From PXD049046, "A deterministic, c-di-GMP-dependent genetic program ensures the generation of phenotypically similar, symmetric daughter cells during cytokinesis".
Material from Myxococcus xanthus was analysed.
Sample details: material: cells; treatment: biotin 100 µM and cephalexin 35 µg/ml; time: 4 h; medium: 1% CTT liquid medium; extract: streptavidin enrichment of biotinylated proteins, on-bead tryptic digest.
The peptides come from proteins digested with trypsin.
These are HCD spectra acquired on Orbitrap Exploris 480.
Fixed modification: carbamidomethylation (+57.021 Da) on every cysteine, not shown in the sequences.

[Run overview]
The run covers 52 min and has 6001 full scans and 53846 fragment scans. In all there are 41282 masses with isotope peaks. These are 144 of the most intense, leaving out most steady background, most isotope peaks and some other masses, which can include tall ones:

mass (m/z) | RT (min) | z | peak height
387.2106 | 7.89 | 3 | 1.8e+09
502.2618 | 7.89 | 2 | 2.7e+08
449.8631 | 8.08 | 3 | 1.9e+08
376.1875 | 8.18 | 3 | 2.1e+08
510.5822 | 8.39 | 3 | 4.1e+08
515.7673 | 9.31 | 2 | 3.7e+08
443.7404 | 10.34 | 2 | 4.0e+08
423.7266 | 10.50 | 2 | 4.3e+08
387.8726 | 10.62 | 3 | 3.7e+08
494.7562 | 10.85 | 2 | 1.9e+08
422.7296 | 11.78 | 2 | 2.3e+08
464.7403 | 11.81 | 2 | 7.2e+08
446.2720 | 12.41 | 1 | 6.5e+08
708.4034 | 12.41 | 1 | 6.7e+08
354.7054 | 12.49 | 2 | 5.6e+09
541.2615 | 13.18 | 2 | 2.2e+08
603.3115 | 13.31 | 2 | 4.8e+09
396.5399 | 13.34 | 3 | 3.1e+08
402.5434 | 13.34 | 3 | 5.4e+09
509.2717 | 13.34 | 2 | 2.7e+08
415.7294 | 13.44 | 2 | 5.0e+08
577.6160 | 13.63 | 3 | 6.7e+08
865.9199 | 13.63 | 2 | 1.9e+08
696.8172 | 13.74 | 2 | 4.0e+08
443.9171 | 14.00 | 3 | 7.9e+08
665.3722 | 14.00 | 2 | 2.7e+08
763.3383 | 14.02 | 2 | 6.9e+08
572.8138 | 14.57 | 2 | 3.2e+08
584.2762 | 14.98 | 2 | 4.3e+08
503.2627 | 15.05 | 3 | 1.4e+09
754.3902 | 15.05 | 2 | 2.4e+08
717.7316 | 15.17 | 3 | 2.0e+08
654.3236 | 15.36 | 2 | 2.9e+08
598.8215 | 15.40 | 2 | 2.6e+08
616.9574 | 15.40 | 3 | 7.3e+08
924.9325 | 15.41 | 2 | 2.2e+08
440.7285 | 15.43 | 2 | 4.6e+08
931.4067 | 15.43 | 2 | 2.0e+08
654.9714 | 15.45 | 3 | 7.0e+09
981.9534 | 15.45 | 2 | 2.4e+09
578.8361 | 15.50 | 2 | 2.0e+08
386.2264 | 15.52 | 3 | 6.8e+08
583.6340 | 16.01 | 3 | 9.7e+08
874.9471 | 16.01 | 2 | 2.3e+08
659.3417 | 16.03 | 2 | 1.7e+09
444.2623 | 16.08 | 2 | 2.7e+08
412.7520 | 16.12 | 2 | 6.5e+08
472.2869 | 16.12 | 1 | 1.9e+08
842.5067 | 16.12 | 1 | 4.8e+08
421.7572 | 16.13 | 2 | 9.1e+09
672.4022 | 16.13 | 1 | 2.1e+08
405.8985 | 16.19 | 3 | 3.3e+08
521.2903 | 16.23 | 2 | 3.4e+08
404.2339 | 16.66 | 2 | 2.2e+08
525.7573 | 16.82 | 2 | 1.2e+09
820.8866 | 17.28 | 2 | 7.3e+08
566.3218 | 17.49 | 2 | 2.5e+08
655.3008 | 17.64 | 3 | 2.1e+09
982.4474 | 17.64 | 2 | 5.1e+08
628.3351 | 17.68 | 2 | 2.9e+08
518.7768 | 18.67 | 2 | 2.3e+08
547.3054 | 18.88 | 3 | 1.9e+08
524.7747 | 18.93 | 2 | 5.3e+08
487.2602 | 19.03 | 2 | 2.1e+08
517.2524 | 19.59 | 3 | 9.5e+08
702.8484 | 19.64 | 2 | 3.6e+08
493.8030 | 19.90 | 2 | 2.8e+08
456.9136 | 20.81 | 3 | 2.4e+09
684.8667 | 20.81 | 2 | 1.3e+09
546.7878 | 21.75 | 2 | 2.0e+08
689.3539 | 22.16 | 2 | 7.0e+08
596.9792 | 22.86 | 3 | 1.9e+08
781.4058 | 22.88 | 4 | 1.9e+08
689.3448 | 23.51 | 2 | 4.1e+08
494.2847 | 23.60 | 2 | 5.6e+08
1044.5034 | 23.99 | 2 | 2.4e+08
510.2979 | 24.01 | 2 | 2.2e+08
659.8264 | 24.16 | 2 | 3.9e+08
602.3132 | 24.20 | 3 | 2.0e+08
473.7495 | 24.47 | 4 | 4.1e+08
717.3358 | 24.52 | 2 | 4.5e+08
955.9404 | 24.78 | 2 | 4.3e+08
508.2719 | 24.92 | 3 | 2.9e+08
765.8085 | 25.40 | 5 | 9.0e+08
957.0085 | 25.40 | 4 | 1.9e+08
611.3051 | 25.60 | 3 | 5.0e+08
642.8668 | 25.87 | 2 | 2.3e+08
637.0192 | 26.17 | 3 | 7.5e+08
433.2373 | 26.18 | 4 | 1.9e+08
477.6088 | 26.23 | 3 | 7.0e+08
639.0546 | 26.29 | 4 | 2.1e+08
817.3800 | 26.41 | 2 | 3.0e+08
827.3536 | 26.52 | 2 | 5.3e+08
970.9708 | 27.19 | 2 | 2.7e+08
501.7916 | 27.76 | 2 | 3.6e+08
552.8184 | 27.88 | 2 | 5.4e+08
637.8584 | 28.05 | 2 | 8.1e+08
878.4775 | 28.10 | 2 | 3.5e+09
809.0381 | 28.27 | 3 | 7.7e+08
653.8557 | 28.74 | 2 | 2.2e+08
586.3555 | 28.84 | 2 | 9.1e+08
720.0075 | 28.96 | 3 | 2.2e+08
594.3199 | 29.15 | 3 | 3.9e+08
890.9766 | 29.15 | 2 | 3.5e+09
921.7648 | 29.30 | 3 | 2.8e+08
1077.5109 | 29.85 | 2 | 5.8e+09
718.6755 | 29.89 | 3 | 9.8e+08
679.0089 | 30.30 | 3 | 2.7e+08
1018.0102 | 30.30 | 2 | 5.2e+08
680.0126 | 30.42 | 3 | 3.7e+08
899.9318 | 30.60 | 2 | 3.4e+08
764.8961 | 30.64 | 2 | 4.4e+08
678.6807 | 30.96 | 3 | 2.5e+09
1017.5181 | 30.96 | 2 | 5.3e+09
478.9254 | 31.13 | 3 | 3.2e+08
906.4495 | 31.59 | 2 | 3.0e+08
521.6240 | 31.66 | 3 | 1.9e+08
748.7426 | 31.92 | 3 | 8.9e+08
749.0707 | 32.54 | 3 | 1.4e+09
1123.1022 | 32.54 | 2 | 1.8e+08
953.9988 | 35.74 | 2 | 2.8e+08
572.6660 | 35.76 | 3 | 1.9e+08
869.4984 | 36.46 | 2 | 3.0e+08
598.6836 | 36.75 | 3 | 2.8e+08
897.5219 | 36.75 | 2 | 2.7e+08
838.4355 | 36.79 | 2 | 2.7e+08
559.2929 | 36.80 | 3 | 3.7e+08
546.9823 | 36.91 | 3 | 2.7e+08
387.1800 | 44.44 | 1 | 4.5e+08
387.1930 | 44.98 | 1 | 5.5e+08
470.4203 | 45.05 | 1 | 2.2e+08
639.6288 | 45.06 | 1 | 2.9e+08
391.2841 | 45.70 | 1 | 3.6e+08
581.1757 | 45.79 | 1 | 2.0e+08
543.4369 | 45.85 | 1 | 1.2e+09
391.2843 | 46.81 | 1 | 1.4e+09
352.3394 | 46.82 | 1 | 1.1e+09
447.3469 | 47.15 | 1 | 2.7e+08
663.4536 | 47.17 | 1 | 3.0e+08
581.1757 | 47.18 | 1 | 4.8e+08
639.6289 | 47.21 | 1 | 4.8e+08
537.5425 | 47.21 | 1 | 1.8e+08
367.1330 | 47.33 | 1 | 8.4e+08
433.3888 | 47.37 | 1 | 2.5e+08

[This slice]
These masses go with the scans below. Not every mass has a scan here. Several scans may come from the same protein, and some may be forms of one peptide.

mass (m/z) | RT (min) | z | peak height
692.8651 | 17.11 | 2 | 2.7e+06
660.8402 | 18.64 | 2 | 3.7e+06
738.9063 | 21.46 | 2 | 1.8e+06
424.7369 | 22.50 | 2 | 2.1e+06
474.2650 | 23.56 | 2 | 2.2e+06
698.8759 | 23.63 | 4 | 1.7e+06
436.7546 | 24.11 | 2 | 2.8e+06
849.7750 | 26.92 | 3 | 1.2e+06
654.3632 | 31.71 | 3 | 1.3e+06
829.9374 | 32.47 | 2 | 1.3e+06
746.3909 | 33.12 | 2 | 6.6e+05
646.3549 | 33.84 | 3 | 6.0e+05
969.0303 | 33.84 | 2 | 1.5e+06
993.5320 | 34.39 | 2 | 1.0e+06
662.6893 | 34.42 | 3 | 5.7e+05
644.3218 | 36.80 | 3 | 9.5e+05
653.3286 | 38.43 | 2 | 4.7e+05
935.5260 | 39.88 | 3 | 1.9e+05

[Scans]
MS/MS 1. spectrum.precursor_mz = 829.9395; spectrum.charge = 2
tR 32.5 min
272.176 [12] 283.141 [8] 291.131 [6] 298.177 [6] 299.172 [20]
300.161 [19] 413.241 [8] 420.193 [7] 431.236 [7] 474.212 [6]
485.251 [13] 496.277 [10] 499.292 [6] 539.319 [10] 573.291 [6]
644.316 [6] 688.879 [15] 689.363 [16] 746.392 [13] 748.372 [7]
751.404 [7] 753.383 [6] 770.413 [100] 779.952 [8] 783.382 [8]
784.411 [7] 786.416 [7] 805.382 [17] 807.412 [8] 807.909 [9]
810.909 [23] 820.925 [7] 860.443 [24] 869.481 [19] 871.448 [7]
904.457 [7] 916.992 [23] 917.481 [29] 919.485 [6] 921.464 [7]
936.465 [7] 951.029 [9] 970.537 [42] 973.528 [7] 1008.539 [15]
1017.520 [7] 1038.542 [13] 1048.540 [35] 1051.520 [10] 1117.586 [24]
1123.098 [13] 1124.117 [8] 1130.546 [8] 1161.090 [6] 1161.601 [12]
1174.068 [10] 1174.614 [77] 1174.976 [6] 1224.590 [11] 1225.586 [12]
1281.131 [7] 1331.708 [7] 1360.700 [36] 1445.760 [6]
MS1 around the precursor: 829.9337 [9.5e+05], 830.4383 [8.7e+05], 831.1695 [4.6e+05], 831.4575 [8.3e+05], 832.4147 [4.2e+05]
Candidates:
1) GQIWGFTVPLEQQR: 0.99
Protein: Type VI secretion system membrane subunit TssM (tssM, A0A7Y4IQ67)
Assignments: 298.177 -> internal TVP, 299.172 -> b(3), 431.236 -> y(3), 485.251 -> b(4), 753.383 -> y(6)-NH3, 770.413 -> y(6), 820.925 -> precursor-H2O(2+), 869.481 -> y(7), 871.448 -> b(8)-H2O, 970.537 -> y(8), 1117.586 -> y(9), 1174.614 -> y(10), 1360.700 -> y(11)

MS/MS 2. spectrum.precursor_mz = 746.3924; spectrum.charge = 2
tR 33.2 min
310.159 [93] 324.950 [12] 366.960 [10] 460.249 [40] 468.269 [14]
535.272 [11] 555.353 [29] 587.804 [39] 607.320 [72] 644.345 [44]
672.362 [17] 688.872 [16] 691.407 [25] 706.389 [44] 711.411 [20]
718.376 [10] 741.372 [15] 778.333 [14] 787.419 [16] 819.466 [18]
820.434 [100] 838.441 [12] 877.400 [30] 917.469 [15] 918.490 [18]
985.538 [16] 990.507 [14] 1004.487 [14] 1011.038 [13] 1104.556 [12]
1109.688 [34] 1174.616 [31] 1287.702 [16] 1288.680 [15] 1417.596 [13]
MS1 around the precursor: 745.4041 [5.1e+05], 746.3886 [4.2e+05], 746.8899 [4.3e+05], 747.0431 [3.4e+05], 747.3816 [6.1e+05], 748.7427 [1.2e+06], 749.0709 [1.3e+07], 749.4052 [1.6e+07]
Candidates:
1) GFLK[Biotin]NVFGGGAAK: 0.90
Protein: Uncharacterized protein (MXAN_1099, Q1DDB4)
Assignments: 460.249 -> y(6), 587.804 -> y(10)(2+), 607.320 -> y(7), 644.345 -> y(11)(2+), 672.362 -> b(4), 706.389 -> y(8), 820.434 -> y(9), 1174.616 -> y(10), 1287.702 -> y(11)

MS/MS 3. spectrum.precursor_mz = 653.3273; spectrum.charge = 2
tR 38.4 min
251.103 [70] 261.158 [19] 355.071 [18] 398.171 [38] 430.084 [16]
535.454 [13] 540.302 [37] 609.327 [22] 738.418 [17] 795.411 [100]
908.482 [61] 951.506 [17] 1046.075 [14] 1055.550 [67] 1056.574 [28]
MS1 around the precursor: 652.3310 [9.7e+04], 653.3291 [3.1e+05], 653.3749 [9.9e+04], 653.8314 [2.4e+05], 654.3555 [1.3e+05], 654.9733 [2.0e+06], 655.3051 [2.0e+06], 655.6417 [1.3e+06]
Candidates:
1) SYFLWDVFTK: 0.90
Protein: Type VI secretion system membrane subunit TssM (tssM, A0A7Y4IQ67)
Assignments: 251.103 -> b(2), 261.158 -> internal FL, 398.171 -> b(3), 609.327 -> y(5), 795.411 -> y(6), 908.482 -> y(7), 1055.550 -> y(8)

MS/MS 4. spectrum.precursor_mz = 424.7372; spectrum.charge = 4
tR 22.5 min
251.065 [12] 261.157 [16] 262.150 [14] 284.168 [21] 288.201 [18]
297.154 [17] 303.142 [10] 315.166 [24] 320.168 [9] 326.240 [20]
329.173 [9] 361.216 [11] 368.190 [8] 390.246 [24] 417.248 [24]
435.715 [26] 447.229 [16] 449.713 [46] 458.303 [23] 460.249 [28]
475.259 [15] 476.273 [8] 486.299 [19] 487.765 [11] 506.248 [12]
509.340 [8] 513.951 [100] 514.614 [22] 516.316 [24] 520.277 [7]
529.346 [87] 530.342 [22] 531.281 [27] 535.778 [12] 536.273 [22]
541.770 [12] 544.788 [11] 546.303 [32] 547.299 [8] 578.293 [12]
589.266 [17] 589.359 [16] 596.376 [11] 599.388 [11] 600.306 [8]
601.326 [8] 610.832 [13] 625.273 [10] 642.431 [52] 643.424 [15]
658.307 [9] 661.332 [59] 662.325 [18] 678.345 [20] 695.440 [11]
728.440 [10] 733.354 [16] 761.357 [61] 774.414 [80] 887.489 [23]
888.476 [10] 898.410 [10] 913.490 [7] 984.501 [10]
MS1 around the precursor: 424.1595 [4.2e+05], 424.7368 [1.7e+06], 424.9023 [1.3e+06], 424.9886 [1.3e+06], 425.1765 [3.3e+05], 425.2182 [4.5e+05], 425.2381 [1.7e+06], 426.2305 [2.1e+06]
Candidates:
1) GVYRPGDTAHIAAVLR: 0.85
2) none of these: 0.15
Protein: Alpha-2-macroglobulin (MXAN_2417, Q1D9N6)
Assignments: 288.201 -> y(2), 390.246 -> y(7)(2+), 417.248 -> y(8)-NH3(2+), 458.303 -> y(4), 513.951 -> y(14)(3+), 529.346 -> y(5), 610.832 -> y(12)(2+), 642.431 -> y(6)

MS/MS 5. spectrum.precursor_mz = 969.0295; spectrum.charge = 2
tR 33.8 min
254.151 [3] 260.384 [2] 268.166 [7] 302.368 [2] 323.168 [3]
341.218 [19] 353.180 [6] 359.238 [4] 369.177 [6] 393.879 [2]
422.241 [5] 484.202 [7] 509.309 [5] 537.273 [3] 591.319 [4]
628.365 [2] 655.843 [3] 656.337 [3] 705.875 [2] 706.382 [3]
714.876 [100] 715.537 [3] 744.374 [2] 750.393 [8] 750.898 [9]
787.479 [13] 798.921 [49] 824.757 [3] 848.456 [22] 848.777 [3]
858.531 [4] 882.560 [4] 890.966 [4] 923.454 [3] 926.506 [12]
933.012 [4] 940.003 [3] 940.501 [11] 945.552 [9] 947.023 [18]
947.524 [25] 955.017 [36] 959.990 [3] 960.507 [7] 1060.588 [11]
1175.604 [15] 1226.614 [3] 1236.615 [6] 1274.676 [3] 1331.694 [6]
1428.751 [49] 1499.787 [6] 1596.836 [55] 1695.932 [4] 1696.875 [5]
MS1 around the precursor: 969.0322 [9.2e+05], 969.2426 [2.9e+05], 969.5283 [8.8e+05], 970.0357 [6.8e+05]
Candidates:
1) LQVPAPGVDDSAPFALIAR: 0.99
Protein: Alpha-2-macroglobulin (MXAN_2417, Q1D9N6)
Assignments: 254.151 -> internal PGV, 268.166 -> internal VPA, 341.218 -> b(3), 359.238 -> y(3), 369.177 -> internal PGVD, 422.241 -> internal PAPGV, 484.202 -> internal PGVDD, 509.309 -> b(5), 705.875 -> y(14)-H2O(2+), 706.382 -> y(14)-H2O(2+)+i, 714.876 -> y(14)(2+), 750.393 -> y(15)(2+), 750.898 -> y(15)(2+)+i, 787.479 -> y(7), 798.921 -> y(16)(2+), 848.456 -> y(17)(2+), 858.531 -> y(8), 945.552 -> y(9), 960.507 -> precursor-NH3(2+), 1060.588 -> y(10), 1175.604 -> y(11), 1274.676 -> y(12), 1331.694 -> y(13), 1428.751 -> y(14), 1499.787 -> y(15), 1596.836 -> y(16)

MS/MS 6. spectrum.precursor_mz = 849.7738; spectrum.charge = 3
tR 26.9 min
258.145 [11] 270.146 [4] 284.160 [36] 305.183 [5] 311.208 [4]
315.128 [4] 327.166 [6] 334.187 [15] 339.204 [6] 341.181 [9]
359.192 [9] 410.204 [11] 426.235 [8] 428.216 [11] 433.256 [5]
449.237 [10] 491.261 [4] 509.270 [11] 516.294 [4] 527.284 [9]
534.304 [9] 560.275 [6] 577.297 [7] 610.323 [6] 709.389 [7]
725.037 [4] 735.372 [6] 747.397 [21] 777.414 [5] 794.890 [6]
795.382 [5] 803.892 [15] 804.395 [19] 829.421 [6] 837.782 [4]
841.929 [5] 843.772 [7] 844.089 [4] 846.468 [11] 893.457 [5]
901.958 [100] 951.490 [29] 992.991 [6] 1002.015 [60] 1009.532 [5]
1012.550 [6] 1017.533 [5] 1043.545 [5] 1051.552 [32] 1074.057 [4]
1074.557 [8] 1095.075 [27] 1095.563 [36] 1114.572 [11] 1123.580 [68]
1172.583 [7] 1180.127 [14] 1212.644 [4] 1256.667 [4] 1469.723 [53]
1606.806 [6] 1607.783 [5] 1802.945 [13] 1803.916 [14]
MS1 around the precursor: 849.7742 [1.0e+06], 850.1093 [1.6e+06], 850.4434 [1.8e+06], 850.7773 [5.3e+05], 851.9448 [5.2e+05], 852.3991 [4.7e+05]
Candidates:
1) STLGSVTVPVHPEAYYVGLQGSTGK: 0.99
Protein: Alpha-2-macroglobulin (MXAN_2417, Q1D9N6)
Assignments: 258.145 -> internal LGS, 284.160 -> b(3)-H2O, 305.183 -> y(3), 334.187 -> internal PVH, 341.181 -> b(4)-H2O, 359.192 -> b(4), 428.216 -> b(5)-H2O, 433.256 -> internal VPVH, 449.237 -> y(5), 527.284 -> b(6)-H2O, 560.275 -> y(6)-NH3, 577.297 -> y(6), 735.372 -> y(14)(2+), 747.397 -> y(8), 794.890 -> y(15)-H2O(2+), 795.382 -> y(15)-NH3(2+), 803.892 -> y(15)(2+), 804.395 -> y(15)(2+)+i, 843.772 -> precursor-H2O(3+), 844.089 -> precursor-NH3(3+), 846.468 -> y(9), 893.457 -> y(17)-NH3(2+), 901.958 -> y(17)(2+), 951.490 -> y(18)(2+), 1002.015 -> y(19)(2+), 1009.532 -> y(10), 1051.552 -> y(20)(2+), 1095.075 -> y(21)(2+), 1114.572 -> y(22)-H2O(2+), 1123.580 -> y(22)(2+), 1172.583 -> y(11), 1180.127 -> y(23)(2+), 1469.723 -> y(14), 1606.806 -> y(15)

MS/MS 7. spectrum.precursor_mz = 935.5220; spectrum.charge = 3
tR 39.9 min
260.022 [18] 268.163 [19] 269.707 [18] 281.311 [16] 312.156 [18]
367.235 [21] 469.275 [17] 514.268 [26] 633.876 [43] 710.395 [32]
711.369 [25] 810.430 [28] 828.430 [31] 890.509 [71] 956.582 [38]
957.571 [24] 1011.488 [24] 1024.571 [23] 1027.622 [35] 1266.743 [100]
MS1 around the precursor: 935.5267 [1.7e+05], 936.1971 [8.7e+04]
Candidates:
1) VTLNAESLPVPGLVM[Oxidation]PAAATSPLQLLGK with an M+1 precursor: 0.35
2) VTLNAESLPVP[Oxidation]GLVMPAAATSPLQLLGK with an M+1 precursor: 0.20
3) none of these: 0.45
Protein: Alpha-2-macroglobulin (MXAN_2417, Q1D9N6), if the peptide is right
Assignments for the first candidate: 367.235 -> internal VPGL, 514.268 -> internal PGLVM[Oxidation], 633.876 -> y(13)(2+), 890.509 -> y(18)(2+), 956.582 -> y(9), 1024.571 -> b(10), 1027.622 -> y(10), 1266.743 -> y(13)

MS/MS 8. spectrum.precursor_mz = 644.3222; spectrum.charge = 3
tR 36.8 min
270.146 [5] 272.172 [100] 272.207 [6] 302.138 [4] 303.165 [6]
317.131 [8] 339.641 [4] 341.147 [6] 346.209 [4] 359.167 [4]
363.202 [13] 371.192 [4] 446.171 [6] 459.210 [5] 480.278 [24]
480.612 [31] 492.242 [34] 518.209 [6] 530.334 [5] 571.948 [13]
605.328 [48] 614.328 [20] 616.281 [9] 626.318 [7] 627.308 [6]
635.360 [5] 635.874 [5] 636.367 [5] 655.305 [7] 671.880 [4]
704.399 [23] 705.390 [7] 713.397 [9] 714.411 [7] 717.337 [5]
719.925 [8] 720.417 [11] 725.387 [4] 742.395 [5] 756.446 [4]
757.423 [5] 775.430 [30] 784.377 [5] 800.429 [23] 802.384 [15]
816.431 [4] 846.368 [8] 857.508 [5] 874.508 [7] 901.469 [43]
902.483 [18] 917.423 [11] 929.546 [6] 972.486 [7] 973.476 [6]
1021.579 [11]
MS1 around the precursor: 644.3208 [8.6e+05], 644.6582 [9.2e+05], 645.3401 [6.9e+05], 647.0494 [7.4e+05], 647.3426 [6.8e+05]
Candidates:
1) NMAEAVTEAITSVNLDPR: 0.99
Protein: Type VI secretion system membrane subunit TssM (tssM, A0A7Y4IQ67)
Assignments: 272.172 -> y(2), 302.138 -> internal TEA, 317.131 -> b(3), 371.192 -> internal AEAV, 446.171 -> b(4), 614.328 -> y(5), 616.281 -> b(6), 713.397 -> y(6), 717.337 -> b(7), 800.429 -> y(7), 846.368 -> b(8), 901.469 -> y(8)

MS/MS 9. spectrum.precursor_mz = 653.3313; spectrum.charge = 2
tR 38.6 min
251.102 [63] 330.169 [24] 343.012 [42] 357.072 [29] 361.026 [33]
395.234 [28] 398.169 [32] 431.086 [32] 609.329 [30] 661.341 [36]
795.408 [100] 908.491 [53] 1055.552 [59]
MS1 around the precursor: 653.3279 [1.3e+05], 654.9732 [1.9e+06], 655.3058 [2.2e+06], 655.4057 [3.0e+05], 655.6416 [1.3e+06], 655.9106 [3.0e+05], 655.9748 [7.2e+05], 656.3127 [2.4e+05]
The same precursor as scan 3 and at about the same time. Shared peaks include scan 3's b(2), b(3), y(5), y(6), y(7) and y(8).
Candidates:
1) SYFLWDVFTK: 0.99
Protein: Type VI secretion system membrane subunit TssM (tssM, A0A7Y4IQ67)
Assignments: 251.102 -> b(2), 395.234 -> y(3), 398.169 -> b(3), 609.329 -> y(5), 795.408 -> y(6), 908.491 -> y(7), 1055.552 -> y(8)

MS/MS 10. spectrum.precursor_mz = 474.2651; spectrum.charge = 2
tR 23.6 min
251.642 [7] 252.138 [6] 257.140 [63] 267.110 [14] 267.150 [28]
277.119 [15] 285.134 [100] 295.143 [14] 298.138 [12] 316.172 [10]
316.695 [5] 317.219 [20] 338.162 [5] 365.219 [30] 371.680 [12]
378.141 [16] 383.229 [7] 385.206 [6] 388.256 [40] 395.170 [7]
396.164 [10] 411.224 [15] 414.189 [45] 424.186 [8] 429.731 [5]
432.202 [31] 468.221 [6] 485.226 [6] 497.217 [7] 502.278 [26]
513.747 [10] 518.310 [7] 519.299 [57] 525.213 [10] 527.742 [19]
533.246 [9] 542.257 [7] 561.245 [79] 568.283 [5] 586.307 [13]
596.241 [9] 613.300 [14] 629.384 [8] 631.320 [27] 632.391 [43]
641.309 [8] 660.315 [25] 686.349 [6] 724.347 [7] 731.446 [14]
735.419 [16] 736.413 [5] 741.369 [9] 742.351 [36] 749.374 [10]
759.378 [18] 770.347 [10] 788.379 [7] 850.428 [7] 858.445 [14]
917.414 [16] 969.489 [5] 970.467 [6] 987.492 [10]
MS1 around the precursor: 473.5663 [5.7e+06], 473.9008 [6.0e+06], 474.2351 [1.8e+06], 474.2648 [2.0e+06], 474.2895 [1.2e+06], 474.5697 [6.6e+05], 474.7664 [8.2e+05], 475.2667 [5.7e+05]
Candidates:
1) ESVLMALGK: 0.99
Protein: Uncharacterized protein (MXAN_1099, Q1DDB4)
Assignments: 251.642 -> y(5)-NH3(2+), 298.138 -> b(3)-H2O, 316.172 -> internal LMA, 316.695 -> y(6)(2+), 317.219 -> y(3), 388.256 -> y(4), 411.224 -> b(4)-H2O, 502.278 -> y(5)-NH3, 519.299 -> y(5), 542.257 -> b(5)-H2O, 613.300 -> b(6)-H2O, 631.320 -> b(6), 632.391 -> y(6), 731.446 -> y(7)
Likely co-fragmented peptide: HFFEVQEHFAK (3+, m/z 473.57): 285.134 -> b(2), 365.219 -> y(3), 432.202 -> b(3), 561.245 -> b(4), 660.315 -> b(5), 759.378 -> y(6), 788.379 -> b(6), 917.414 -> b(7), 987.492 -> y(8)

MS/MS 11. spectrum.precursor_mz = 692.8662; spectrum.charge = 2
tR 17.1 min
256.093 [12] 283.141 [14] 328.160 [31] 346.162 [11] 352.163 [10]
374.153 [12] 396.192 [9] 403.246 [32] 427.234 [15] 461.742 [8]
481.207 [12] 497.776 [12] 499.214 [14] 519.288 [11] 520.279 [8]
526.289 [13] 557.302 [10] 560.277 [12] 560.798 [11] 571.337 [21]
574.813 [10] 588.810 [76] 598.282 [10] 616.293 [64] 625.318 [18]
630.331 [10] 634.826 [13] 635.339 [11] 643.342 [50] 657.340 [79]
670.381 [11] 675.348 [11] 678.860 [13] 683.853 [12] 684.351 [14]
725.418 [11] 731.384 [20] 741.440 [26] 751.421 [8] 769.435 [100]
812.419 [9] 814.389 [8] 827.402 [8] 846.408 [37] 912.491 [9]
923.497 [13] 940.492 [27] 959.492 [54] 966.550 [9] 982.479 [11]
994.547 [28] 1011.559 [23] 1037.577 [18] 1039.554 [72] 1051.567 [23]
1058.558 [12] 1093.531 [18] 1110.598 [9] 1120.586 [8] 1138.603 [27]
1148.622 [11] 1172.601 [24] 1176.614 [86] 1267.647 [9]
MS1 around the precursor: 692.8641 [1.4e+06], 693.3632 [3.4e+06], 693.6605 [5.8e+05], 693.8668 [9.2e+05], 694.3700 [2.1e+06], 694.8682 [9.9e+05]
Candidates:
1) VFRPAPTPGAGSEV: 0.98
Protein: Cytochrome d ubiquinol oxidase, subunit II (cydB, Q1CX47)
Assignments: 283.141 -> internal PGAG, 403.246 -> b(3), 497.776 -> b(10)(2+), 499.214 -> internal PGAGSE, 526.289 -> b(11)(2+), 560.798 -> b(12)-H2O(2+), 571.337 -> b(5), 598.282 -> y(7)-H2O, 616.293 -> y(7), 625.318 -> b(13)-H2O(2+), 634.826 -> y(13)-NH3(2+), 643.342 -> y(13)(2+), 683.853 -> precursor-H2O(2+), 684.351 -> precursor-NH3(2+), 741.440 -> a(7), 751.421 -> b(7)-H2O, 769.435 -> b(7), 814.389 -> y(9), 923.497 -> b(9), 966.550 -> a(10), 982.479 -> y(11), 994.547 -> b(10), 1051.567 -> b(11), 1110.598 -> a(12), 1120.586 -> b(12)-H2O, 1138.603 -> b(12), 1267.647 -> b(13)
Likely co-fragmented peptide: NVNVLDTGNVANR (2+, m/z 693.36): 328.160 -> b(3), 630.331 -> y(6), 731.384 -> y(7), 846.408 -> y(8), 959.492 -> y(9), 1058.558 -> y(10), 1172.601 -> y(11)

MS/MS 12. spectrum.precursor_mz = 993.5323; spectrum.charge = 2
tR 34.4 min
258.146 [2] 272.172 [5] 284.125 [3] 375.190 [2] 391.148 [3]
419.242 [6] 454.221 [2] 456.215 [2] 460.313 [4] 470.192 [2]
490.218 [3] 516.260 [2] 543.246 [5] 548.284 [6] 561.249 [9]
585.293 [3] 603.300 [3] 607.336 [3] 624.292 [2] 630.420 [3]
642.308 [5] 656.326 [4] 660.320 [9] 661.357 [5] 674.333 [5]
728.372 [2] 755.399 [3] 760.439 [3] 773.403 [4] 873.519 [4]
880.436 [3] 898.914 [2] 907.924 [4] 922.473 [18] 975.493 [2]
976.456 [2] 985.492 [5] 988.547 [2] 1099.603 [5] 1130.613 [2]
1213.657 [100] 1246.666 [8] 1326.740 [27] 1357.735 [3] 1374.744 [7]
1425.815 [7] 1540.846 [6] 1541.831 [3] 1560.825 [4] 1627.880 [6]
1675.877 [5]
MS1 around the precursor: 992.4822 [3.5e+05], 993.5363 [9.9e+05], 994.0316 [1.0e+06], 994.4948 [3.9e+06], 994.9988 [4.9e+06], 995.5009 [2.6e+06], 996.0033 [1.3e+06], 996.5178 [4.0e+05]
Candidates:
1) AVSTSDVLPQDIVIEFPR: 0.99
Protein: Alpha-2-macroglobulin (MXAN_2417, Q1D9N6)
Assignments: 258.146 -> b(3), 272.172 -> y(2), 375.190 -> internal VSTS, 391.148 -> internal STSD, 419.242 -> y(3), 543.246 -> b(6)-H2O, 548.284 -> y(4), 561.249 -> b(6), 607.336 -> y(10)(2+), 642.308 -> b(7)-H2O, 660.320 -> b(7), 661.357 -> y(5), 755.399 -> b(8)-H2O, 760.439 -> y(6), 773.403 -> b(8), 873.519 -> y(7), 988.547 -> y(8), 1213.657 -> y(10), 1326.740 -> y(11), 1425.815 -> y(12), 1540.846 -> y(13), 1627.880 -> y(14)

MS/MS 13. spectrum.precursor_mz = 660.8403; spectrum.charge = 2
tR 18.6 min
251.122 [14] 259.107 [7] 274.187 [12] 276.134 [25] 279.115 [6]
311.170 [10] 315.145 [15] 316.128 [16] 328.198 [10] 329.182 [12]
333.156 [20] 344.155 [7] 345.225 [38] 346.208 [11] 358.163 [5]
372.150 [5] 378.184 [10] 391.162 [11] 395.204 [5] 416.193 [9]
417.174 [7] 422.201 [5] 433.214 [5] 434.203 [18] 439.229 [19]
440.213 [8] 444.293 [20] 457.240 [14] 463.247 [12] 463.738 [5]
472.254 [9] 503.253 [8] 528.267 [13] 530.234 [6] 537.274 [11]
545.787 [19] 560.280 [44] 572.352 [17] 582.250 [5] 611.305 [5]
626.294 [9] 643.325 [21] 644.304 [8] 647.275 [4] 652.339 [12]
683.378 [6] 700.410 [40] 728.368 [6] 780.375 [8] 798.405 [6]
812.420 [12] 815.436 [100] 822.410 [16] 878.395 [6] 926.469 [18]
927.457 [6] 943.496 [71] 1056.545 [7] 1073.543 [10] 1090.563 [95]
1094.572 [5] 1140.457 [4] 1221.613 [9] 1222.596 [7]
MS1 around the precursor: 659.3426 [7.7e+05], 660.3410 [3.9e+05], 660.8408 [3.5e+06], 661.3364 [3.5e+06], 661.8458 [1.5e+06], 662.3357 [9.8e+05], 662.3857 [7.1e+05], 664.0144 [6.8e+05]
Candidates:
1) VMFQDQQVAVR: 0.99
Protein: Type VI secretion system membrane subunit TssM (tssM, A0A7Y4IQ67)
Assignments: 251.122 -> internal MF-CO, 274.187 -> y(2), 276.134 -> internal FQ, 279.115 -> internal MF, 328.198 -> y(3)-NH3, 345.225 -> y(3), 372.150 -> internal QDQ, 378.184 -> b(3), 391.162 -> internal FQD, 444.293 -> y(4), 463.247 -> y(8)-H2O(2+), 463.738 -> y(8)-NH3(2+), 472.254 -> y(8)(2+), 537.274 -> y(9)-NH3(2+), 545.787 -> y(9)(2+), 572.352 -> y(5), 611.305 -> y(10)(2+), 683.378 -> y(6)-NH3, 700.410 -> y(6), 798.405 -> y(7)-NH3, 815.436 -> y(7), 926.469 -> y(8)-NH3, 943.496 -> y(8), 1073.543 -> y(9)-NH3, 1090.563 -> y(9), 1221.613 -> y(10)

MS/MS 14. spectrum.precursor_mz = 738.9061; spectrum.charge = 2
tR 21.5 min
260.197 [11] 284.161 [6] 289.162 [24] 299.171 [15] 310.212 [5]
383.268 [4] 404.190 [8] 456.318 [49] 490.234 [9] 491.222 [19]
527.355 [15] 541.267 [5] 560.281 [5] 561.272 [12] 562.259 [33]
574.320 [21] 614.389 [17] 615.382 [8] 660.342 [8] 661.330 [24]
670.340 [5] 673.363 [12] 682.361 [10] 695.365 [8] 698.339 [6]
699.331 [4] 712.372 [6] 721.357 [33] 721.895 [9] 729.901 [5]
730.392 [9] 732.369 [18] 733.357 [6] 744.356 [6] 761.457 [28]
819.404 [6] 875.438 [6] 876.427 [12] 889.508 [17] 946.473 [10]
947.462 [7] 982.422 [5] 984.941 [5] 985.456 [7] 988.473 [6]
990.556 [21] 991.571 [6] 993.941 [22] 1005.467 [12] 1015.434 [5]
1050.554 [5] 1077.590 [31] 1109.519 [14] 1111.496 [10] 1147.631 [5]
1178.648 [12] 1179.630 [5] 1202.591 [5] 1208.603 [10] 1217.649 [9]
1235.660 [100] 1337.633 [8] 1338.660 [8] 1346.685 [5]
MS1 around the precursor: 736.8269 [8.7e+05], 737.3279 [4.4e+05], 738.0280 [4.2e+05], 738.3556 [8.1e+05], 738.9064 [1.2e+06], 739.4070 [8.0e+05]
Candidates:
1) LQGTSTQFSAPVLK: 0.99
Protein: Alpha-2-macroglobulin (MXAN_2417, Q1D9N6)
Assignments: 260.197 -> y(2), 299.171 -> b(3), 310.212 -> internal PVL, 456.318 -> y(4), 527.355 -> y(5), 614.389 -> y(6), 673.363 -> y(13)-H2O(2+), 682.361 -> y(13)(2+), 698.339 -> b(7)-H2O, 699.331 -> b(7)-NH3, 729.901 -> precursor-H2O(2+), 730.392 -> precursor-NH3(2+), 761.457 -> y(7), 889.508 -> y(8), 990.556 -> y(9), 1077.590 -> y(10), 1178.648 -> y(11), 1217.649 -> y(12)-H2O, 1235.660 -> y(12), 1346.685 -> y(13)-NH3

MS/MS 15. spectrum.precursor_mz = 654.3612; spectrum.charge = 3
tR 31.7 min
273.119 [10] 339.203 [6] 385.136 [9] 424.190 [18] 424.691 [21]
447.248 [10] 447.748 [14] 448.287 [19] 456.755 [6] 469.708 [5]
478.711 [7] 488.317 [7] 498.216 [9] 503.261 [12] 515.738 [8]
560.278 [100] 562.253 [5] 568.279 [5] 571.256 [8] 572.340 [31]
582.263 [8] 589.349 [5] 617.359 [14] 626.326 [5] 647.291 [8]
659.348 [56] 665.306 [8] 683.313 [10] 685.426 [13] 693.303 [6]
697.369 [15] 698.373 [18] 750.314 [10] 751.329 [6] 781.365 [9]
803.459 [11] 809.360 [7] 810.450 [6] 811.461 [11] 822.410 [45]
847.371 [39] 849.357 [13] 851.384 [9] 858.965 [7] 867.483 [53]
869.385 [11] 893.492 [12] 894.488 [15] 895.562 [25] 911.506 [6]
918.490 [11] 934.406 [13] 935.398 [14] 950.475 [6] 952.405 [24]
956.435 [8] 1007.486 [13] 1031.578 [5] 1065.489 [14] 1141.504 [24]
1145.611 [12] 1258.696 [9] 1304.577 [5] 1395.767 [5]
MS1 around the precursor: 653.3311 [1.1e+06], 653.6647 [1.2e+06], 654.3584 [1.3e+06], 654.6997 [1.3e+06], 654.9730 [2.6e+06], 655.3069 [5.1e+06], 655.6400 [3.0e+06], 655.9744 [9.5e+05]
Candidates:
1) NLPLQHLNLDSVELTVR: 0.90
Protein: Alpha-2-macroglobulin (MXAN_2417, Q1D9N6)
Assignments: 456.755 -> b(8)-H2O(2+), 488.317 -> y(4), 617.359 -> y(5), 698.373 -> y(12)(2+), 803.459 -> y(7), 810.450 -> y(14)-NH3(2+), 858.965 -> y(15)-NH3(2+), 867.483 -> y(15)(2+), 918.490 -> y(8), 1031.578 -> y(9), 1145.611 -> y(10), 1258.696 -> y(11), 1395.767 -> y(12)
Likely co-fragmented peptide: NAHSATTWSGQYVGGAEAR (3+, m/z 654.97): 560.278 -> y(6), 582.263 -> b(6), 659.348 -> y(7), 683.313 -> b(7), 822.410 -> y(8), 869.385 -> b(8), 1007.486 -> y(10), 1141.504 -> b(11)

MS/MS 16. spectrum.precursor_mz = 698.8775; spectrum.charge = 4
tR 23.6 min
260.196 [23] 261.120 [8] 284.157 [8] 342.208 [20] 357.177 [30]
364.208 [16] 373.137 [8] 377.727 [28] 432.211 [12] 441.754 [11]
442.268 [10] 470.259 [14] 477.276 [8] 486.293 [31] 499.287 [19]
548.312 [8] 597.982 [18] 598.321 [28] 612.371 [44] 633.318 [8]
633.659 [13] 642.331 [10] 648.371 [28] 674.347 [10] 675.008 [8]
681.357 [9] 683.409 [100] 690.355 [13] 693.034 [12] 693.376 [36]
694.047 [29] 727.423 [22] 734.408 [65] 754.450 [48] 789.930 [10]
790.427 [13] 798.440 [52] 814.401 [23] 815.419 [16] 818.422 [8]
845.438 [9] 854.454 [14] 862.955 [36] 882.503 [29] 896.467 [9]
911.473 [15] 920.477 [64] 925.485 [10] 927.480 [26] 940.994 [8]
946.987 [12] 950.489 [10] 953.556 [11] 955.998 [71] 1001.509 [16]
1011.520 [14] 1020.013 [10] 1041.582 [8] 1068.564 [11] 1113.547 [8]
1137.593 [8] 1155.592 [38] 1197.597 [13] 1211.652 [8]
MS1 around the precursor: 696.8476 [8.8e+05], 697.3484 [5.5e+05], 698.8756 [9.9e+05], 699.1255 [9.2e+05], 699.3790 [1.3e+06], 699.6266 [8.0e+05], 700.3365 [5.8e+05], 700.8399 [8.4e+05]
Candidates:
1) KLEGALAAQADEQATTVRPDLQPEIK: 0.99
Protein: Type VI secretion system membrane subunit TssM (tssM, A0A7Y4IQ67)
Assignments: 260.196 -> y(2), 342.208 -> b(7)(2+), 357.177 -> internal DLQ, 373.137 -> internal DEQ, 377.727 -> b(8)(2+), 441.754 -> b(9)(2+), 470.259 -> y(8)(2+), 477.276 -> b(10)(2+), 486.293 -> y(4), 499.287 -> b(5), 548.312 -> y(9)(2+), 612.371 -> b(6), 648.371 -> y(11)(2+), 683.409 -> b(7), 690.355 -> b(14)-NH3(2+), 727.423 -> y(6), 734.408 -> y(13)(2+), 754.450 -> b(8), 789.930 -> y(14)-NH3(2+), 790.427 -> y(14)-NH3(2+)+i, 798.440 -> y(14)(2+), 854.454 -> y(15)-NH3(2+), 862.955 -> y(15)(2+), 882.503 -> b(9), 911.473 -> y(16)-H2O(2+), 920.477 -> y(16)(2+), 927.480 -> b(18)(2+), 946.987 -> y(17)-H2O(2+), 953.556 -> b(10), 955.998 -> y(17)(2+), 1011.520 -> y(18)-NH3(2+), 1020.013 -> y(18)(2+), 1068.564 -> b(11), 1197.597 -> b(12), 1211.652 -> y(23)(2+)

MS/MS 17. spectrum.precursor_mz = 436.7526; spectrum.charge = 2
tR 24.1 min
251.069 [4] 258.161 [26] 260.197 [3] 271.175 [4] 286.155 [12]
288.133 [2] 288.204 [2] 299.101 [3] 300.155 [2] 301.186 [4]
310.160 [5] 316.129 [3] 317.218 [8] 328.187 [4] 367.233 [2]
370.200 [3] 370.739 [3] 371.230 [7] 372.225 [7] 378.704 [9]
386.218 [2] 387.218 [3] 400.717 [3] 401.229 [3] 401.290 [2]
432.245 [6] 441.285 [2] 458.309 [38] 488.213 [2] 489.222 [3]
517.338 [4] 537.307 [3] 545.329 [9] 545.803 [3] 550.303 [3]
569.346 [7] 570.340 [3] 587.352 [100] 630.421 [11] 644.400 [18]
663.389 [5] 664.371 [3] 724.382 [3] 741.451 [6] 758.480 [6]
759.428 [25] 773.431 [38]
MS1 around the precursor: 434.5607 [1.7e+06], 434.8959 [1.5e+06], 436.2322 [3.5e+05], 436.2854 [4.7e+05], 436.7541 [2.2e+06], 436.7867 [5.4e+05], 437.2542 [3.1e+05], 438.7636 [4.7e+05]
Candidates:
1) VWEGLLR: 0.99
Protein: Cytochrome d ubiquinol oxidase, subunit II (cydB, Q1CX47)
Assignments: 258.161 -> a(2), 271.175 -> y(2)-NH3, 286.155 -> b(2), 288.133 -> internal WE-CO, 288.204 -> y(2), 300.155 -> internal EGL, 316.129 -> internal WE, 378.704 -> y(6)-NH3(2+), 387.218 -> y(6)(2+), 401.290 -> y(3), 441.285 -> y(4)-NH3, 458.309 -> y(4), 569.346 -> y(5)-H2O, 587.352 -> y(5), 773.431 -> y(6)

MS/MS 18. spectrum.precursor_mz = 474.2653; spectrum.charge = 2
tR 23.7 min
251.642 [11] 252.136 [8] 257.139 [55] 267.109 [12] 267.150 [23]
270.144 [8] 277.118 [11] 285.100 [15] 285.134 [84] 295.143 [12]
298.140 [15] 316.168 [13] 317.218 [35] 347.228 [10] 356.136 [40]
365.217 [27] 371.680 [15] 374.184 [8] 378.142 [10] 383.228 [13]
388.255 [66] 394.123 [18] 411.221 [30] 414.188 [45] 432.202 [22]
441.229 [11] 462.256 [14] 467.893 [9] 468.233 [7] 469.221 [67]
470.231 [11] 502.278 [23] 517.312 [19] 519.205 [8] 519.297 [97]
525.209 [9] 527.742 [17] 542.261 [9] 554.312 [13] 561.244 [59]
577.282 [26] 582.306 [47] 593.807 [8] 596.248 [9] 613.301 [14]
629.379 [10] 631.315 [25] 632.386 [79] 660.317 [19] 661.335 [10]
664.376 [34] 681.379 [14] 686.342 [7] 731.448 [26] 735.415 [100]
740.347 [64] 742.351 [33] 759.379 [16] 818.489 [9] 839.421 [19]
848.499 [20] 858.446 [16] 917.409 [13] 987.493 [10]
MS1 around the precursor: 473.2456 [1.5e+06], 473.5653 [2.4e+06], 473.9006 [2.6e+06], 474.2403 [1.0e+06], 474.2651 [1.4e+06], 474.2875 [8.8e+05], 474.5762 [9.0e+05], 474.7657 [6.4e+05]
The same precursor as scan 10 and at about the same time. The peaks in common include that scan's b(6), y(3), y(4), y(5), y(6) and y(7).
Candidates:
1) ESVLMALGK: 0.99
Protein: Uncharacterized protein (MXAN_1099, Q1DDB4)
Assignments: 251.642 -> y(5)-NH3(2+), 298.140 -> b(3)-H2O, 316.168 -> internal LMA, 317.218 -> y(3), 388.255 -> y(4), 411.221 -> b(4)-H2O, 502.278 -> y(5)-NH3, 519.297 -> y(5), 542.261 -> b(5)-H2O, 613.301 -> b(6)-H2O, 631.315 -> b(6), 632.386 -> y(6), 731.448 -> y(7), 818.489 -> y(8)
Likely co-fragmented peptide: HFFEVQEHFAK (3+, m/z 473.57): 285.134 -> b(2), 365.217 -> y(3), 432.202 -> b(3), 561.244 -> b(4), 660.317 -> b(5), 759.379 -> y(6), 858.446 -> y(7), 987.493 -> y(8)

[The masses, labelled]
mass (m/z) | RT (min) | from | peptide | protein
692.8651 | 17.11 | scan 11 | VFRPAPTPGAGSEV | cydB
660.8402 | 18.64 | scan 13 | VMFQDQQVAVR | tssM
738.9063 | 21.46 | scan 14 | LQGTSTQFSAPVLK | Alpha-2-macroglobulin (Q1D9N6)
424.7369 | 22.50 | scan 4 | GVYRPGDTAHIAAVLR | Alpha-2-macroglobulin (Q1D9N6)
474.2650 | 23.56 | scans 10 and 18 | ESVLMALGK | Uncharacterized protein (Q1DDB4)
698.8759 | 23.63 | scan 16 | KLEGALAAQADEQATTVRPDLQPEIK | tssM
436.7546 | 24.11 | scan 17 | VWEGLLR | cydB
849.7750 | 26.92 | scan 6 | STLGSVTVPVHPEAYYVGLQGSTGK | Alpha-2-macroglobulin (Q1D9N6)
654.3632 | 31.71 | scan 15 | NLPLQHLNLDSVELTVR | Alpha-2-macroglobulin (Q1D9N6)
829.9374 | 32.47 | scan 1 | GQIWGFTVPLEQQR | tssM
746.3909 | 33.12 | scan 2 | GFLK[Biotin]NVFGGGAAK | Uncharacterized protein (Q1DDB4)
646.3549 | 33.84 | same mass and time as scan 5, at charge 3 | LQVPAPGVDDSAPFALIAR | Alpha-2-macroglobulin (Q1D9N6)
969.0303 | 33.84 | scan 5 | LQVPAPGVDDSAPFALIAR | Alpha-2-macroglobulin (Q1D9N6)
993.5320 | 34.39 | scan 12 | AVSTSDVLPQDIVIEFPR | Alpha-2-macroglobulin (Q1D9N6)
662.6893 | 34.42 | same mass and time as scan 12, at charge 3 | AVSTSDVLPQDIVIEFPR | Alpha-2-macroglobulin (Q1D9N6)
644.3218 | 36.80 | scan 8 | NMAEAVTEAITSVNLDPR | tssM
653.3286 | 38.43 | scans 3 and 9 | SYFLWDVFTK | tssM
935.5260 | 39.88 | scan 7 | VTLNAESLPVPGLVM[Oxidation]PAAATSPLQLLGK with an M+1 precursor (only a guess) | Alpha-2-macroglobulin (Q1D9N6), if the peptide is right

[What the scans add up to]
- Scans 1, 3, 8, 9, 13 and 16: 5 peptides of Type VI secretion system membrane subunit TssM (tssM, A0A7Y4IQ67). These scans cover residues 58-83, 267-280, 394-414 and 453-470 of its 1231 residues.
- Scans 2, 10 and 18: 2 peptides of Uncharacterized protein (MXAN_1099, Q1DDB4). These scans cover residues 2-14 and 152-160 of its 318 residues.
- Scans 4, 5, 6, 12, 14 and 15: 6 peptides of Alpha-2-macroglobulin (MXAN_2417, Q1D9N6). These scans cover residues 80-97, 421-437, 577-595, 637-652, 849-873 and 1685-1698 of its 1913 residues. Scan 7 may belong here too.
- Scans 11 and 17: 2 peptides of Cytochrome d ubiquinol oxidase, subunit II (cydB, Q1CX47). These scans cover residues 229-235 and 329-342 of its 342 residues.